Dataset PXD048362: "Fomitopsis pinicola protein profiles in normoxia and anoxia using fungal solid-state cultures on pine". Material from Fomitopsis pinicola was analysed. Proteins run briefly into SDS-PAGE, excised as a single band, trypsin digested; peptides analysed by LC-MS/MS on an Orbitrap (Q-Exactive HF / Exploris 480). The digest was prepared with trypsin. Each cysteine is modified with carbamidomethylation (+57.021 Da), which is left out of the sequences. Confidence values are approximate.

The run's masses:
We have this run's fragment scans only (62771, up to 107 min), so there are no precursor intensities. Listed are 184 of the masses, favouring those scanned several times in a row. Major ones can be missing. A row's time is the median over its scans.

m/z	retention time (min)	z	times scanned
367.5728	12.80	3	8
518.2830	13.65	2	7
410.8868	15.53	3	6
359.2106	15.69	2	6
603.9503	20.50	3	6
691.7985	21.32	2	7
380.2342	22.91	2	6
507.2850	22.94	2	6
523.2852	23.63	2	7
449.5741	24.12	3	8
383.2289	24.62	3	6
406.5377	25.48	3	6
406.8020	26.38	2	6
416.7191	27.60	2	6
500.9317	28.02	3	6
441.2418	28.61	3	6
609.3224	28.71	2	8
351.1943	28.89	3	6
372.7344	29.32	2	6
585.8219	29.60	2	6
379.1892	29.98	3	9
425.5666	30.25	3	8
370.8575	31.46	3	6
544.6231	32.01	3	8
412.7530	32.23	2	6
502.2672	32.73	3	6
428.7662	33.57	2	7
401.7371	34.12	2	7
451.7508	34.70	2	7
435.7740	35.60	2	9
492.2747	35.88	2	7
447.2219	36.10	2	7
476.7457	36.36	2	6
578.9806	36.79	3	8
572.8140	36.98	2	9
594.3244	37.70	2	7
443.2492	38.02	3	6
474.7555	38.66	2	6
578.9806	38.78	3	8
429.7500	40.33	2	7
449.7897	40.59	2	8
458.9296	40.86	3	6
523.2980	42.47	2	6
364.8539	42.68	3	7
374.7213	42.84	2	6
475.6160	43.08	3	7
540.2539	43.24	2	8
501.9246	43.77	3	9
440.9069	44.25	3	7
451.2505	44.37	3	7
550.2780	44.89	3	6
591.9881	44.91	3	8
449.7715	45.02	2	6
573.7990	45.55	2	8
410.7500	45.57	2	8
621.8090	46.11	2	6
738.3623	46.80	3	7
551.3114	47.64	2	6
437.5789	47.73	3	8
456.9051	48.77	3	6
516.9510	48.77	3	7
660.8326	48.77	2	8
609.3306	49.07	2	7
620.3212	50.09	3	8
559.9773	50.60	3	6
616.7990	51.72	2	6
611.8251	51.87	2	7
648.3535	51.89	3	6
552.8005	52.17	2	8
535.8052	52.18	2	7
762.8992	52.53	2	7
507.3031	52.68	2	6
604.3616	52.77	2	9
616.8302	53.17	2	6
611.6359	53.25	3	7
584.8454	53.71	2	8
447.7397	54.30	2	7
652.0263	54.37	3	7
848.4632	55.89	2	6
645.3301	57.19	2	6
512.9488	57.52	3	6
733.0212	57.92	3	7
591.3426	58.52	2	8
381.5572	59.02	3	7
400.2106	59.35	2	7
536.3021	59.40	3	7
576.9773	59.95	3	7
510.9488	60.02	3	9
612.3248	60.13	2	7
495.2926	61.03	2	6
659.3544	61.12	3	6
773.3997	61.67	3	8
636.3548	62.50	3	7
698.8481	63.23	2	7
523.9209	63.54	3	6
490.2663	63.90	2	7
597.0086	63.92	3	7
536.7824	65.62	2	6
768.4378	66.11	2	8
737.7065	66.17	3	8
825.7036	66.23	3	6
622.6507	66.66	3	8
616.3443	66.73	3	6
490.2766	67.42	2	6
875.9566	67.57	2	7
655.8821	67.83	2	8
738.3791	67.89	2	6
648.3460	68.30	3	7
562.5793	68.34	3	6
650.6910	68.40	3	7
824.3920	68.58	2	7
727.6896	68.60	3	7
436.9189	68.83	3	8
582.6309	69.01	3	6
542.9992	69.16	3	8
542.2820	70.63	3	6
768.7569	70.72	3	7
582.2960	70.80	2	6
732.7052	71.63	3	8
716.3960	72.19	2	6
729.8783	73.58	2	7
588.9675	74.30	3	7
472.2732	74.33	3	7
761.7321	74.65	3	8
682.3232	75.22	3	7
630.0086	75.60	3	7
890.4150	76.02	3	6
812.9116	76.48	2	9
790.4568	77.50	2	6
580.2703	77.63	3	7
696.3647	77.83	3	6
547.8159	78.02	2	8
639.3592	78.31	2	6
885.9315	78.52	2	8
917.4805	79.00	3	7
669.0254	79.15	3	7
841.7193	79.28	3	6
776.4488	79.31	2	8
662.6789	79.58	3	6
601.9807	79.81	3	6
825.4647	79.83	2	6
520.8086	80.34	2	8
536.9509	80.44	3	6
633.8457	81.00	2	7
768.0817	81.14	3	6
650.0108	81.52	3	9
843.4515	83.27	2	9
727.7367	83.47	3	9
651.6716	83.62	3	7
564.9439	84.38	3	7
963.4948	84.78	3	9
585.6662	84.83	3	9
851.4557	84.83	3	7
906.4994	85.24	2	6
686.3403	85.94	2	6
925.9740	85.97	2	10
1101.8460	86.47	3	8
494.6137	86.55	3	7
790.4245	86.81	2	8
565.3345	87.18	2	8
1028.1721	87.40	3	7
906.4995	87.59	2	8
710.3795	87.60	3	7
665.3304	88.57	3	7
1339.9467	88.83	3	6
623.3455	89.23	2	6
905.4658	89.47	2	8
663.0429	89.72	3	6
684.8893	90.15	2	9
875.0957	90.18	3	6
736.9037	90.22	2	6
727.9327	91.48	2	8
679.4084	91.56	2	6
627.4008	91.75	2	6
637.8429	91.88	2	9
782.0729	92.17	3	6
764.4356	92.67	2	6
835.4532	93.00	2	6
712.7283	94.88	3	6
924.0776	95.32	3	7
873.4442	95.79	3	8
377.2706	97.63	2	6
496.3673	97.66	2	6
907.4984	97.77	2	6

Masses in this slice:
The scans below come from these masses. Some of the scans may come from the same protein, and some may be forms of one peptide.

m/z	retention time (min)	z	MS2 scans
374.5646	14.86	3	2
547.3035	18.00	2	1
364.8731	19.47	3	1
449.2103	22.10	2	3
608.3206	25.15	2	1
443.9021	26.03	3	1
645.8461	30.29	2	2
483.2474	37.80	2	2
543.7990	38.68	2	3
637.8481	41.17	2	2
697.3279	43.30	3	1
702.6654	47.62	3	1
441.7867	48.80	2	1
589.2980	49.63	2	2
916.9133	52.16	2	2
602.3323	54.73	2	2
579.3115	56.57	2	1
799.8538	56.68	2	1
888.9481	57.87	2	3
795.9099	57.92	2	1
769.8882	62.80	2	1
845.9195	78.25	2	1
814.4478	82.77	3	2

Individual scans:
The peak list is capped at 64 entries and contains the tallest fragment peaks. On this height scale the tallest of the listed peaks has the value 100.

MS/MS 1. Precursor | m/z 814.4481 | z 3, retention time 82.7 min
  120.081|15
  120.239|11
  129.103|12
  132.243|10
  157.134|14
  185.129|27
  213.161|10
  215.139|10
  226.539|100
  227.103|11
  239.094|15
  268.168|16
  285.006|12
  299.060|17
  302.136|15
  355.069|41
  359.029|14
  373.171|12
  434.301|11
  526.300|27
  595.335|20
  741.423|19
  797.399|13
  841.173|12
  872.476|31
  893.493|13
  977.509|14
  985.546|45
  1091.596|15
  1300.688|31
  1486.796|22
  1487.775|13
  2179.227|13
Sequence: LATEAAVSVLSVDSIIMSKPAGGPK
How sure: 0.90
From: CCT-theta (FOMPIDRAFT_1143744, S8FW55, Fomitopsis schrenkii)
Explained peaks: 526.300 (y6), 741.423 (y8), 872.476 (y9), 985.546 (y10), 1300.688 (y13), 1486.796 (y15), 893.493 (y18²⁺), 185.129 (b2), 129.103 (y1-H2O), 268.168 (b3-H2O), 157.134 (a2), 302.136 (int ATE), 373.171 (int ATEA)

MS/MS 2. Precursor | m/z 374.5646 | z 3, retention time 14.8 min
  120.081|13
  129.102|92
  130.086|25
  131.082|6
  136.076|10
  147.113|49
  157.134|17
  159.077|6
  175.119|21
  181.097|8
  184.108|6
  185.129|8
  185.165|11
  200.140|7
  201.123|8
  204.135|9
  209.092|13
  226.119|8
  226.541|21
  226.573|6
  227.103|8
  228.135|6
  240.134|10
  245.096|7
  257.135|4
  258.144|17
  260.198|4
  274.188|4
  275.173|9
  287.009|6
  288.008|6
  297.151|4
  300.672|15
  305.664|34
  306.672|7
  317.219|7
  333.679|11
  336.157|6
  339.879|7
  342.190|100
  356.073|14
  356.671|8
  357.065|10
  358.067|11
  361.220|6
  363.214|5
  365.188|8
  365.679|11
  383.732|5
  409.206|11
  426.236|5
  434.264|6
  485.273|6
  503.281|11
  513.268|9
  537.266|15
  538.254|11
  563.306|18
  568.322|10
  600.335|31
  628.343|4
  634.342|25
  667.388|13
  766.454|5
Sequence: NKLVVNHLGK
How sure: 0.90
From: CCT-theta (FOMPIDRAFT_1143744, S8FW55, Fomitopsis schrenkii)
Explained peaks: 147.113 (y1), 204.135 (y2), 317.219 (y3), 568.322 (y5), 667.388 (y6), 766.454 (y7), 383.732 (y7²⁺), 129.102 (y1-H2O), 130.086 (y1-NH3), 226.119 (b2-NH3)

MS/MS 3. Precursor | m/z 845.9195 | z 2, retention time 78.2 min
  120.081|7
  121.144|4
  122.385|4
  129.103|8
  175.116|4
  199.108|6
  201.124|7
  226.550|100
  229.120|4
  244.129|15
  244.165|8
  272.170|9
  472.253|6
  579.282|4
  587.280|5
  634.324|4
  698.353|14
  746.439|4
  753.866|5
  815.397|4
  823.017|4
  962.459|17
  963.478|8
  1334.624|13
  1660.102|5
Sequence: SGVLGSEVFDIDAEPR
How sure: 0.99
From: Protein kinase domain-containing protein (FOMPIDRAFT_1049984, S8E4W1, Fomitopsis schrenkii)
Explained peaks: 175.116 (y1), 272.170 (y2), 472.253 (y4), 587.280 (y5), 815.397 (y7), 962.459 (y8), 1334.624 (y12), 244.129 (b3), 120.081 (immonium F)

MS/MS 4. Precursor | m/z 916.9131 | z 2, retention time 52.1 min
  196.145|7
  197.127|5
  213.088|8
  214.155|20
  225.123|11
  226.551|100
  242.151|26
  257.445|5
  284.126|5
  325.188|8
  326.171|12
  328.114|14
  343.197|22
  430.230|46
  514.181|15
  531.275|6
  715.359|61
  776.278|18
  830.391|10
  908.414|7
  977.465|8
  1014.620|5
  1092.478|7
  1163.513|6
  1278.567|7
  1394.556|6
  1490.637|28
Sequence: QLTPDDADFDPSTPGEK
How sure: 0.99
From: CCT-theta (FOMPIDRAFT_1143744, S8FW55, Fomitopsis schrenkii)
Explained peaks: 430.230 (y4), 531.275 (y5), 715.359 (y7), 830.391 (y8), 977.465 (y9), 1092.478 (y10), 1163.513 (y11), 1278.567 (y12), 1490.637 (y14), 242.151 (b2), 343.197 (b3), 225.123 (b2-NH3), 325.188 (b3-H2O), 326.171 (b3-NH3), 214.155 (a2), 908.414 (precursor-NH3²⁺), 213.088 (int PD), 284.126 (int PGE), 328.114 (int PDD), 514.181 (int PDDAD)

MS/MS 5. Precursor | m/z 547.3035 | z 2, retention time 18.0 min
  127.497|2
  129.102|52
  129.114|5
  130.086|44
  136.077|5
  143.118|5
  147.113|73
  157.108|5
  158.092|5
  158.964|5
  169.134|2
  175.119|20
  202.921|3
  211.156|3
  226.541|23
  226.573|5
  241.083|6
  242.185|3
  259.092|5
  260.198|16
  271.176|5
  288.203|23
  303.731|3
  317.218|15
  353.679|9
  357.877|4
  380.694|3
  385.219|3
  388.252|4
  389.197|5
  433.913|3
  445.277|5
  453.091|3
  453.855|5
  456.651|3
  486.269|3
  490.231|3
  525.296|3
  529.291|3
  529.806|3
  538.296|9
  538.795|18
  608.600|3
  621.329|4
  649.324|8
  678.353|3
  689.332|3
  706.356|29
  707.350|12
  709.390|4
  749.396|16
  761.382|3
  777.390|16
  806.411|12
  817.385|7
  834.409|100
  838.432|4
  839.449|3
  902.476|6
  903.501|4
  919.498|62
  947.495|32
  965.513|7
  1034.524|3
Sequence: RVETYGAGLK
How sure: 0.99
From: CCT-theta (FOMPIDRAFT_1143744, S8FW55, Fomitopsis schrenkii)
Explained peaks: 147.113 (y1), 260.198 (y2), 317.218 (y3), 388.252 (y4), 445.277 (y5), 709.390 (y7), 838.432 (y8), 385.219 (b3), 486.269 (b4), 649.324 (b5), 706.356 (b6), 353.679 (b6²⁺), 777.390 (b7), 389.197 (b7²⁺), 834.409 (b8), 947.495 (b9), 129.102 (y1-H2O), 130.086 (y1-NH3), 242.185 (y2-H2O), 689.332 (b6-NH3), 817.385 (b8-NH3), 129.114 (a1), 678.353 (a6), 749.396 (a7), 806.411 (a8), 919.498 (a9), 538.296 (precursor-H2O²⁺), 538.795 (precursor-NH3²⁺), 136.077 (immonium Y)

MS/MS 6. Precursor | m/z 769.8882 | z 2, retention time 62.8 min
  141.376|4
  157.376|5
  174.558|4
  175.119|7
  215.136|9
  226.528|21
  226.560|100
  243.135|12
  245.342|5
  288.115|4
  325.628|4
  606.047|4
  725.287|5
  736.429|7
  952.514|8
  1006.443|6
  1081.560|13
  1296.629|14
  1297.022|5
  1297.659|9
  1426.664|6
Sequence: IESQEDTTLSFIR
How sure: 0.90
From: Protein kinase domain-containing protein (FOMPIDRAFT_1049984, S8E4W1, Fomitopsis schrenkii)
Explained peaks: 175.119 (y1), 736.429 (y6), 952.514 (y8), 1081.560 (y9), 1296.629 (y11), 243.135 (b2), 215.136 (a2)

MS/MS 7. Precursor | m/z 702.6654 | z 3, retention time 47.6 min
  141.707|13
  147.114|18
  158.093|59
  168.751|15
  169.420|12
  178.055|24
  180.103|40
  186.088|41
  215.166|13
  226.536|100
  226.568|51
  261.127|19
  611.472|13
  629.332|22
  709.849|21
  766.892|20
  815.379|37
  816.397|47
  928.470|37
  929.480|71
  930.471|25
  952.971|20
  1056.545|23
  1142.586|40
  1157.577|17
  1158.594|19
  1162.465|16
Sequence: NAEEMLNFTSGEEKHLEK
How sure: 0.90
From: CCT-theta (FOMPIDRAFT_1143744, S8FW55, Fomitopsis schrenkii)
Explained peaks: 147.114 (y1), 1056.545 (y9), 1157.577 (y10), 709.849 (y12²⁺), 186.088 (b2), 158.093 (a2)

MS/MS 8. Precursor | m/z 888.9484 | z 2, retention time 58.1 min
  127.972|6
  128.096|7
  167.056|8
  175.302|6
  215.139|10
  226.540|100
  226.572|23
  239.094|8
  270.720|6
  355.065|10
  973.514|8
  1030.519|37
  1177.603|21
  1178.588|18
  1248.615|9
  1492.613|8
Sequence: TLAENAFGGAAGNEIVSR
How sure: 0.90
From: CCT-theta (FOMPIDRAFT_1143744, S8FW55, Fomitopsis schrenkii)
Explained peaks: 973.514 (y10), 1030.519 (y11), 1177.603 (y12), 1248.615 (y13), 215.139 (b2)

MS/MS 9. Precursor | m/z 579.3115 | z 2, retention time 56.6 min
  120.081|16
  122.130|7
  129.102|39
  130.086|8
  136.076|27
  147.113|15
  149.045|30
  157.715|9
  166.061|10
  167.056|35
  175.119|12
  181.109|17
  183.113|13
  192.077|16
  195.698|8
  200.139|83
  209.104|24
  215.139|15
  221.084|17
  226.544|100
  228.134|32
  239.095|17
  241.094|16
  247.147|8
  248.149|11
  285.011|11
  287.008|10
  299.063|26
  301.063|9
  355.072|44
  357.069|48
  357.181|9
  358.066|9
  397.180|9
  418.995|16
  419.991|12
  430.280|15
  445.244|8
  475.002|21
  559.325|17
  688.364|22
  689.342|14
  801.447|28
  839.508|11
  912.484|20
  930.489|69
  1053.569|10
Sequence: NIELEEALAR
How sure: 0.99
From: Uncharacterized protein (FOMPIDRAFT_1165784, S8DYD0, Fomitopsis schrenkii)
Explained peaks: 175.119 (y1), 430.280 (y4), 559.325 (y5), 688.364 (y6), 801.447 (y7), 930.489 (y8), 228.134 (b2), 357.181 (b3), 912.484 (b8), 200.139 (a2)

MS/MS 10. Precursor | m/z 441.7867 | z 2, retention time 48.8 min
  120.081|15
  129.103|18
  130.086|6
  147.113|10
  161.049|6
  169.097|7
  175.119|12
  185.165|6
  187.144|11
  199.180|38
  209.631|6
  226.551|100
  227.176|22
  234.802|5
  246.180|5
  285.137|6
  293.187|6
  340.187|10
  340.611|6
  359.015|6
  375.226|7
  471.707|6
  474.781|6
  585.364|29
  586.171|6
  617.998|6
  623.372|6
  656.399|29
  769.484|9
Sequence: ILAPLEVK
How sure: 0.95
From: Protein kinase domain-containing protein (FOMPIDRAFT_1049984, S8E4W1, Fomitopsis schrenkii)
Explained peaks: 147.113 (y1), 246.180 (y2), 375.226 (y3), 585.364 (y5), 293.187 (y5²⁺), 656.399 (y6), 769.484 (y7), 227.176 (b2), 129.103 (y1-H2O), 130.086 (y1-NH3), 199.180 (a2), 169.097 (int AP), 340.187 (int PLE)

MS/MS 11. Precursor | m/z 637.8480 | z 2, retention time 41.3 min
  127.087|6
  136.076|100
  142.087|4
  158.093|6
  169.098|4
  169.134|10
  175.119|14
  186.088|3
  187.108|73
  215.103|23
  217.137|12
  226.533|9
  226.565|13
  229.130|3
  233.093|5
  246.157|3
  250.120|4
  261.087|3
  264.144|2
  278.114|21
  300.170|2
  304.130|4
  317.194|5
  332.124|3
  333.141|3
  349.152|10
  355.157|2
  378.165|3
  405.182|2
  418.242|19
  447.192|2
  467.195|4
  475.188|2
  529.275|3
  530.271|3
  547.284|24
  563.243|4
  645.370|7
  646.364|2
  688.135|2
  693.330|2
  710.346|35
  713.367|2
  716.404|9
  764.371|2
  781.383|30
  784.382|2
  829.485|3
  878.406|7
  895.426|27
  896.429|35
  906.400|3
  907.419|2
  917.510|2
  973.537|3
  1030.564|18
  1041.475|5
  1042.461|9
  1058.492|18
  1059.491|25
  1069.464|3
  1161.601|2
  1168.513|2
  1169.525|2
Sequence: IMGGSLAGSQVVR
How sure: 0.90
From: CCT-theta (FOMPIDRAFT_1143744, S8FW55, Fomitopsis schrenkii)
Explained peaks: 175.119 (y1), 645.370 (y6), 716.404 (y7), 829.485 (y8), 973.537 (y10), 1030.564 (y11), 1161.601 (y12), 158.093 (y1-NH3), 217.137 (a2)
Another precursor seems to contribute: DVYNAYETAAR (2+), giving 215.103 (b2), 246.157 (y2), 317.194 (y3), 378.165 (b3), 418.242 (y4), 547.284 (y5), 563.243 (b5), 710.346 (y6), 781.383 (y7), 895.426 (y8), 1058.492 (y9)

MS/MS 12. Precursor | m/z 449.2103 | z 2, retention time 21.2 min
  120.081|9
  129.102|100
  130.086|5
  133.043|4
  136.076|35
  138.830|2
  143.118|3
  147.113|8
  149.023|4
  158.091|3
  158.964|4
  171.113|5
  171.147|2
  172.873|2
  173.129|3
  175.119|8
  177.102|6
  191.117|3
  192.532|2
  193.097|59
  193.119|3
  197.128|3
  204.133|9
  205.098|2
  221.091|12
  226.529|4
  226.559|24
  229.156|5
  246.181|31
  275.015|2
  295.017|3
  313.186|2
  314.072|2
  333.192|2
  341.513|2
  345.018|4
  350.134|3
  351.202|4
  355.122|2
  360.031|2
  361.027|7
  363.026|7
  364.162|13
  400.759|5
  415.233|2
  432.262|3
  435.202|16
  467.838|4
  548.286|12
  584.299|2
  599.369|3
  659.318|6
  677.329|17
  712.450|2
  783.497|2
Sequence: GYELACGK
How sure: 0.99
From: CCT-theta (FOMPIDRAFT_1143744, S8FW55, Fomitopsis schrenkii)
Explained peaks: 147.113 (y1), 204.133 (y2), 364.162 (y3), 435.202 (y4), 548.286 (y5), 677.329 (y6), 221.091 (b2), 350.134 (b3), 129.102 (y1-H2O), 130.086 (y1-NH3), 659.318 (y6-H2O), 193.097 (a2), 133.043 (immonium C(cam)), 136.076 (immonium Y)

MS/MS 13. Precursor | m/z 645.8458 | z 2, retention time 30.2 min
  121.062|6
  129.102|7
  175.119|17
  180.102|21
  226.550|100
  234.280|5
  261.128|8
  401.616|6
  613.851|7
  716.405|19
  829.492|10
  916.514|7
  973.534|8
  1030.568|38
Against scan 11, this peptide measures about 16.00 Da heavier. Recurring here: scan 11's y1, y7, y8, y10 and y11.
Sequence: IM[Oxidation]GGSLAGSQVVR
How sure: 0.99
From: CCT-theta (FOMPIDRAFT_1143744, S8FW55, Fomitopsis schrenkii)
Explained peaks: 175.119 (y1), 716.405 (y7), 829.492 (y8), 916.514 (y9), 973.534 (y10), 1030.568 (y11), 261.128 (b2), 613.851 (precursor-CH4SO²⁺)

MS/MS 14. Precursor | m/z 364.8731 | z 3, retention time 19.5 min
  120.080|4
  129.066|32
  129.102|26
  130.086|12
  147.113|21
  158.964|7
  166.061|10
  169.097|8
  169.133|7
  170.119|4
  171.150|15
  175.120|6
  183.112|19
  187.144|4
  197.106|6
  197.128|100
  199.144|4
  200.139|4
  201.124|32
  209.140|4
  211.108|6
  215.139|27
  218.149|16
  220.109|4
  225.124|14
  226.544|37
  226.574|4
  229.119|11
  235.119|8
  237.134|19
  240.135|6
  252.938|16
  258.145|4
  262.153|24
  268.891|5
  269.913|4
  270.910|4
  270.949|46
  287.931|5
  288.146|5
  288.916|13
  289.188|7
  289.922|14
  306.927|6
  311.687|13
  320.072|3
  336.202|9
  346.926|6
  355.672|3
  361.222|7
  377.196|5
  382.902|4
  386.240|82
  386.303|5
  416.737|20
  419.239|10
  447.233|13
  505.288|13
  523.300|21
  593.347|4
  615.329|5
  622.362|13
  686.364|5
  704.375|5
Sequence: EIEVVHPAAK
How sure: 0.99
From: CCT-theta (FOMPIDRAFT_1143744, S8FW55, Fomitopsis schrenkii)
Explained peaks: 147.113 (y1), 218.149 (y2), 289.188 (y3), 386.240 (y4), 523.300 (y5), 262.153 (y5²⁺), 622.362 (y6), 311.687 (y6²⁺), 361.222 (y7²⁺), 129.102 (y1-H2O), 130.086 (y1-NH3), 200.139 (y2-H2O), 201.124 (y2-NH3), 416.737 (y8-H2O²⁺), 225.124 (b2-H2O), 215.139 (a2), 240.135 (int PAA), 336.202 (int VVH), 377.196 (int HPAA)

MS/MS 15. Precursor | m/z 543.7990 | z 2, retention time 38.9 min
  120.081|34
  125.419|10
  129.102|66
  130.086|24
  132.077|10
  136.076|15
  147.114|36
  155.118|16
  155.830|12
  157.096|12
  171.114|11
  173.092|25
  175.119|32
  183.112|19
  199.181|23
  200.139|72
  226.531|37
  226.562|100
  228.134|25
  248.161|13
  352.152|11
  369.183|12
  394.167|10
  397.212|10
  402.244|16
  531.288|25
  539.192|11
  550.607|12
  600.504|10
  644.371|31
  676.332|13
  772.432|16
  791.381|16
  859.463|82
Sequence: NLSQIEGAVR
How sure: 0.99
From: Uncharacterized protein (FOMPIDRAFT_1165784, S8DYD0, Fomitopsis schrenkii)
Explained peaks: 175.119 (y1), 402.244 (y4), 531.288 (y5), 644.371 (y6), 772.432 (y7), 859.463 (y8), 228.134 (b2), 200.139 (a2)

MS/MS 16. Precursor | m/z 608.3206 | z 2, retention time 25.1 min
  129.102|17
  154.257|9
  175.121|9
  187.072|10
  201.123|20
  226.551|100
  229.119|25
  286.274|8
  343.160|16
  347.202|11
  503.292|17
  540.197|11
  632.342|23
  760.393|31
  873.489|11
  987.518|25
Sequence: VENLQEGVTAR
How sure: 0.99
From: Uncharacterized protein (FOMPIDRAFT_1165784, S8DYD0, Fomitopsis schrenkii)
Explained peaks: 175.121 (y1), 347.202 (y3), 503.292 (y5), 632.342 (y6), 760.393 (y7), 873.489 (y8), 987.518 (y9), 229.119 (b2), 343.160 (b3), 201.123 (a2), 187.072 (int EG)

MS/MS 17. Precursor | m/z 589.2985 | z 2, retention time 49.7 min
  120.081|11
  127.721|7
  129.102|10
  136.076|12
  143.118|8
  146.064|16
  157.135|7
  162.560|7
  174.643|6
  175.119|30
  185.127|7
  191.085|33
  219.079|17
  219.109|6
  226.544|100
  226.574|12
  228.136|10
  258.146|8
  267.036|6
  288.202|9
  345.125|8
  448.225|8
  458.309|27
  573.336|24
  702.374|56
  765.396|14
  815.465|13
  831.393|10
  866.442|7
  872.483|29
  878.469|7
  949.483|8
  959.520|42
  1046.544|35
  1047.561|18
Sequence: MSSGIEDAVLR
How sure: 0.99
From: CCT-theta (FOMPIDRAFT_1143744, S8FW55, Fomitopsis schrenkii)
Explained peaks: 175.119 (y1), 288.202 (y2), 458.309 (y4), 573.336 (y5), 702.374 (y6), 815.465 (y7), 872.483 (y8), 959.520 (y9), 1046.544 (y10), 219.079 (b2), 345.125 (b4-H2O), 191.085 (a2), 258.146 (int SGI)

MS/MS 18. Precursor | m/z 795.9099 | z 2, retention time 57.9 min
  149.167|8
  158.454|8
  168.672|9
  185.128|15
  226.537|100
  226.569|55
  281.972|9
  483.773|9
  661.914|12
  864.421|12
Sequence: LAAATDALGNAQAEFK
How sure: 0.60
From: Uncharacterized protein (FOMPIDRAFT_1165784, S8DYD0, Fomitopsis schrenkii), if the peptide is right
Explained peaks: 864.421 (y8), 185.128 (b2)

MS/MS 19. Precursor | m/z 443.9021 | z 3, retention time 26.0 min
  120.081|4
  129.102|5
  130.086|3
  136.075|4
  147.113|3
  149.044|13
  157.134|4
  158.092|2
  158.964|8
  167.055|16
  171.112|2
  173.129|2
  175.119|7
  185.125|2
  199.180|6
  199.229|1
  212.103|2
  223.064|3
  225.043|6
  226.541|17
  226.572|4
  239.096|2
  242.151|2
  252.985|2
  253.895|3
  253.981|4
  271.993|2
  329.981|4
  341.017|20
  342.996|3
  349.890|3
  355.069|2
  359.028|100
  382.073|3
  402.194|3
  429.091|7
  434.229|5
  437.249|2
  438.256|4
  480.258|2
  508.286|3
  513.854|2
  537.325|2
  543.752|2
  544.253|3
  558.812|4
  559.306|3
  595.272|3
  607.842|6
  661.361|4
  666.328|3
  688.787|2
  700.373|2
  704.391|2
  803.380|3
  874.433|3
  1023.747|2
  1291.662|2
Sequence: ILQTAHADFSAR
How sure: 0.90
From: Uncharacterized protein (FOMPIDRAFT_1165784, S8DYD0, Fomitopsis schrenkii)
Explained peaks: 175.119 (y1), 480.258 (y4), 666.328 (y6), 803.380 (y7), 402.194 (y7²⁺), 158.092 (y1-NH3), 543.752 (y10-NH3²⁺), 199.180 (a2), 120.081 (immonium F), 544.253 (y10-NH3²⁺ iso1)

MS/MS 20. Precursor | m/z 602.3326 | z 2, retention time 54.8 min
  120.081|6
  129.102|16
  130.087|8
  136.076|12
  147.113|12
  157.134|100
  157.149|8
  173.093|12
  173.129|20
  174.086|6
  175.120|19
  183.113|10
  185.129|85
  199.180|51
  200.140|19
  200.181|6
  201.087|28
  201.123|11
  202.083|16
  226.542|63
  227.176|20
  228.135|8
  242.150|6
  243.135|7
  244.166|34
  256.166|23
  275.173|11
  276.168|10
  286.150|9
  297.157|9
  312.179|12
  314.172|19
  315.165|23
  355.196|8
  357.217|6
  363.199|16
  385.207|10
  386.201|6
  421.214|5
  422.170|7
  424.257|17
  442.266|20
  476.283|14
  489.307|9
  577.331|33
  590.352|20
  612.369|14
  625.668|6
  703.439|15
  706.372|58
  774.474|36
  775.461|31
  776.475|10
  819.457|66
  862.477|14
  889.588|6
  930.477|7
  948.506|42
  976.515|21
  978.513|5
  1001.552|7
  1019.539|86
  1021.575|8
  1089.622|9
Sequence: ALAELETLSTR
How sure: 0.99
From: CCT-theta (FOMPIDRAFT_1143744, S8FW55, Fomitopsis schrenkii)
Explained peaks: 175.120 (y1), 276.168 (y2), 363.199 (y3), 476.283 (y4), 577.331 (y5), 706.372 (y6), 819.457 (y7), 948.506 (y8), 1019.539 (y9), 185.129 (b2), 256.166 (b3), 385.207 (b4), 157.134 (a2), 173.093 (int AE-CO), 173.129 (int LS-CO), 183.113 (int LS-H2O), 201.087 (int AE), 201.123 (int LS), 243.135 (int EL), 314.172 (int LAE)

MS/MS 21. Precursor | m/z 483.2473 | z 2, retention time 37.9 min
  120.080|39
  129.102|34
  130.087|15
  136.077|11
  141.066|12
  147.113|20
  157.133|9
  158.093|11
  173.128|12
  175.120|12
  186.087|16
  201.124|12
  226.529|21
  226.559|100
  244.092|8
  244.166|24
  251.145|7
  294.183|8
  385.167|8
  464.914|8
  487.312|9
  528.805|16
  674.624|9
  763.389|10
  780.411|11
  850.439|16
Sequence: ANNMQLFK
How sure: 0.60
From: CCT-theta (FOMPIDRAFT_1143744, S8FW55, Fomitopsis schrenkii), if the peptide is right
Explained peaks: 147.113 (y1), 294.183 (y2), 780.411 (y6), 186.087 (b2), 129.102 (y1-H2O), 130.087 (y1-NH3), 763.389 (y6-NH3), 158.093 (a2), 120.080 (immonium F)

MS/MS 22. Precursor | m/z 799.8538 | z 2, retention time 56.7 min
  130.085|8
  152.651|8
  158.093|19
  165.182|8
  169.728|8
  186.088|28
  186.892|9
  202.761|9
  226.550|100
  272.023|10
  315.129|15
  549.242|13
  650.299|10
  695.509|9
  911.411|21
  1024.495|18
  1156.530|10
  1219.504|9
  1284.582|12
Sequence: NAEEMLNFTSGEEK
How sure: 0.90
From: CCT-theta (FOMPIDRAFT_1143744, S8FW55, Fomitopsis schrenkii)
Explained peaks: 650.299 (y6), 911.411 (y8), 1024.495 (y9), 1284.582 (y11), 186.088 (b2), 315.129 (b3), 130.085 (y1-NH3), 158.093 (a2)

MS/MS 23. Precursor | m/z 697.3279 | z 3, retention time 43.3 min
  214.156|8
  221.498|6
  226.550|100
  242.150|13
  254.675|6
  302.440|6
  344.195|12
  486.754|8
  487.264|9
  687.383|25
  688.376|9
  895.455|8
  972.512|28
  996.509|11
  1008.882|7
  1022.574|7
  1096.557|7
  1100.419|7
Relative to scan 4, this peptide measures about 257.15 Da heavier. Shared peaks include scan 4's b2. Shifted by that mass: scan 4's y4 to 687.383 (y6 here), y7 to 972.512 (y9 here).
Sequence: QLTPDDADFDPSTPGEKTR
How sure: 0.60
From: CCT-theta (FOMPIDRAFT_1143744, S8FW55, Fomitopsis schrenkii), if the peptide is right
Explained peaks: 687.383 (y6), 344.195 (y6²⁺), 972.512 (y9), 486.754 (y9²⁺), 242.150 (b2), 214.156 (a2)

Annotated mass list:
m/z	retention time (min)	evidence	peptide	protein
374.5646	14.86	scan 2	NKLVVNHLGK	CCT-theta (S8FW55)
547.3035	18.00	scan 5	RVETYGAGLK	CCT-theta (S8FW55)
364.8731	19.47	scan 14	EIEVVHPAAK	CCT-theta (S8FW55)
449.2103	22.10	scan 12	GYELACGK	CCT-theta (S8FW55)
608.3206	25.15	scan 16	VENLQEGVTAR	Uncharacterized protein (S8DYD0)
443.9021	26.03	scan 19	ILQTAHADFSAR	Uncharacterized protein (S8DYD0)
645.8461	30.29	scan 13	IM[Oxidation]GGSLAGSQVVR	CCT-theta (S8FW55)
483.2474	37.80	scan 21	ANNMQLFK (uncertain)	CCT-theta (S8FW55), if the peptide is right
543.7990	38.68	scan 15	NLSQIEGAVR	Uncharacterized protein (S8DYD0)
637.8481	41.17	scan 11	IMGGSLAGSQVVR	CCT-theta (S8FW55)
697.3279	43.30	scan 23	QLTPDDADFDPSTPGEKTR (uncertain)	CCT-theta (S8FW55), if the peptide is right
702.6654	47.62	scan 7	NAEEMLNFTSGEEKHLEK	CCT-theta (S8FW55)
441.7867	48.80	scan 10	ILAPLEVK	Protein kinase domain-containing protein (S8E4W1)
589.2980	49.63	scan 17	MSSGIEDAVLR	CCT-theta (S8FW55)
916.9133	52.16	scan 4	QLTPDDADFDPSTPGEK	CCT-theta (S8FW55)
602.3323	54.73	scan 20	ALAELETLSTR	CCT-theta (S8FW55)
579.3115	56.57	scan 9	NIELEEALAR	Uncharacterized protein (S8DYD0)
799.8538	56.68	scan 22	NAEEMLNFTSGEEK	CCT-theta (S8FW55)
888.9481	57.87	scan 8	TLAENAFGGAAGNEIVSR	CCT-theta (S8FW55)
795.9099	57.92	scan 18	LAAATDALGNAQAEFK (uncertain)	Uncharacterized protein (S8DYD0), if the peptide is right
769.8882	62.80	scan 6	IESQEDTTLSFIR	Protein kinase domain-containing protein (S8E4W1)
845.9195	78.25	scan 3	SGVLGSEVFDIDAEPR	Protein kinase domain-containing protein (S8E4W1)
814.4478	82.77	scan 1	LATEAAVSVLSVDSIIMSKPAGGPK	CCT-theta (S8FW55)

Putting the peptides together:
- Scans 1, 2, 4, 5, 7, 8, 11, 12, 13, 14, 17, 20 and 22: 12 peptides of CCT-theta (FOMPIDRAFT_1143744, S8FW55, Fomitopsis schrenkii). These scans cover residues 20-30, 52-61, 74-83, 130-148, 207-219, 261-278, 365-381, 434-443, 463-480 and 525-549 of its 561 residues. Scans 21 and 23 may belong here too.
- Scans 3, 6 and 10: 3 peptides of Protein kinase domain-containing protein (FOMPIDRAFT_1049984, S8E4W1, Fomitopsis schrenkii). These scans cover residues 175-182, 229-244 and 399-411 of its 651 residues.
- Scans 9, 15, 16 and 19: 4 peptides of Uncharacterized protein (FOMPIDRAFT_1165784, S8DYD0, Fomitopsis schrenkii). These scans cover residues 1388-1397, 1437-1448, 1507-1517 and 1528-1537 of its 1893 residues. Scan 18 may belong here too.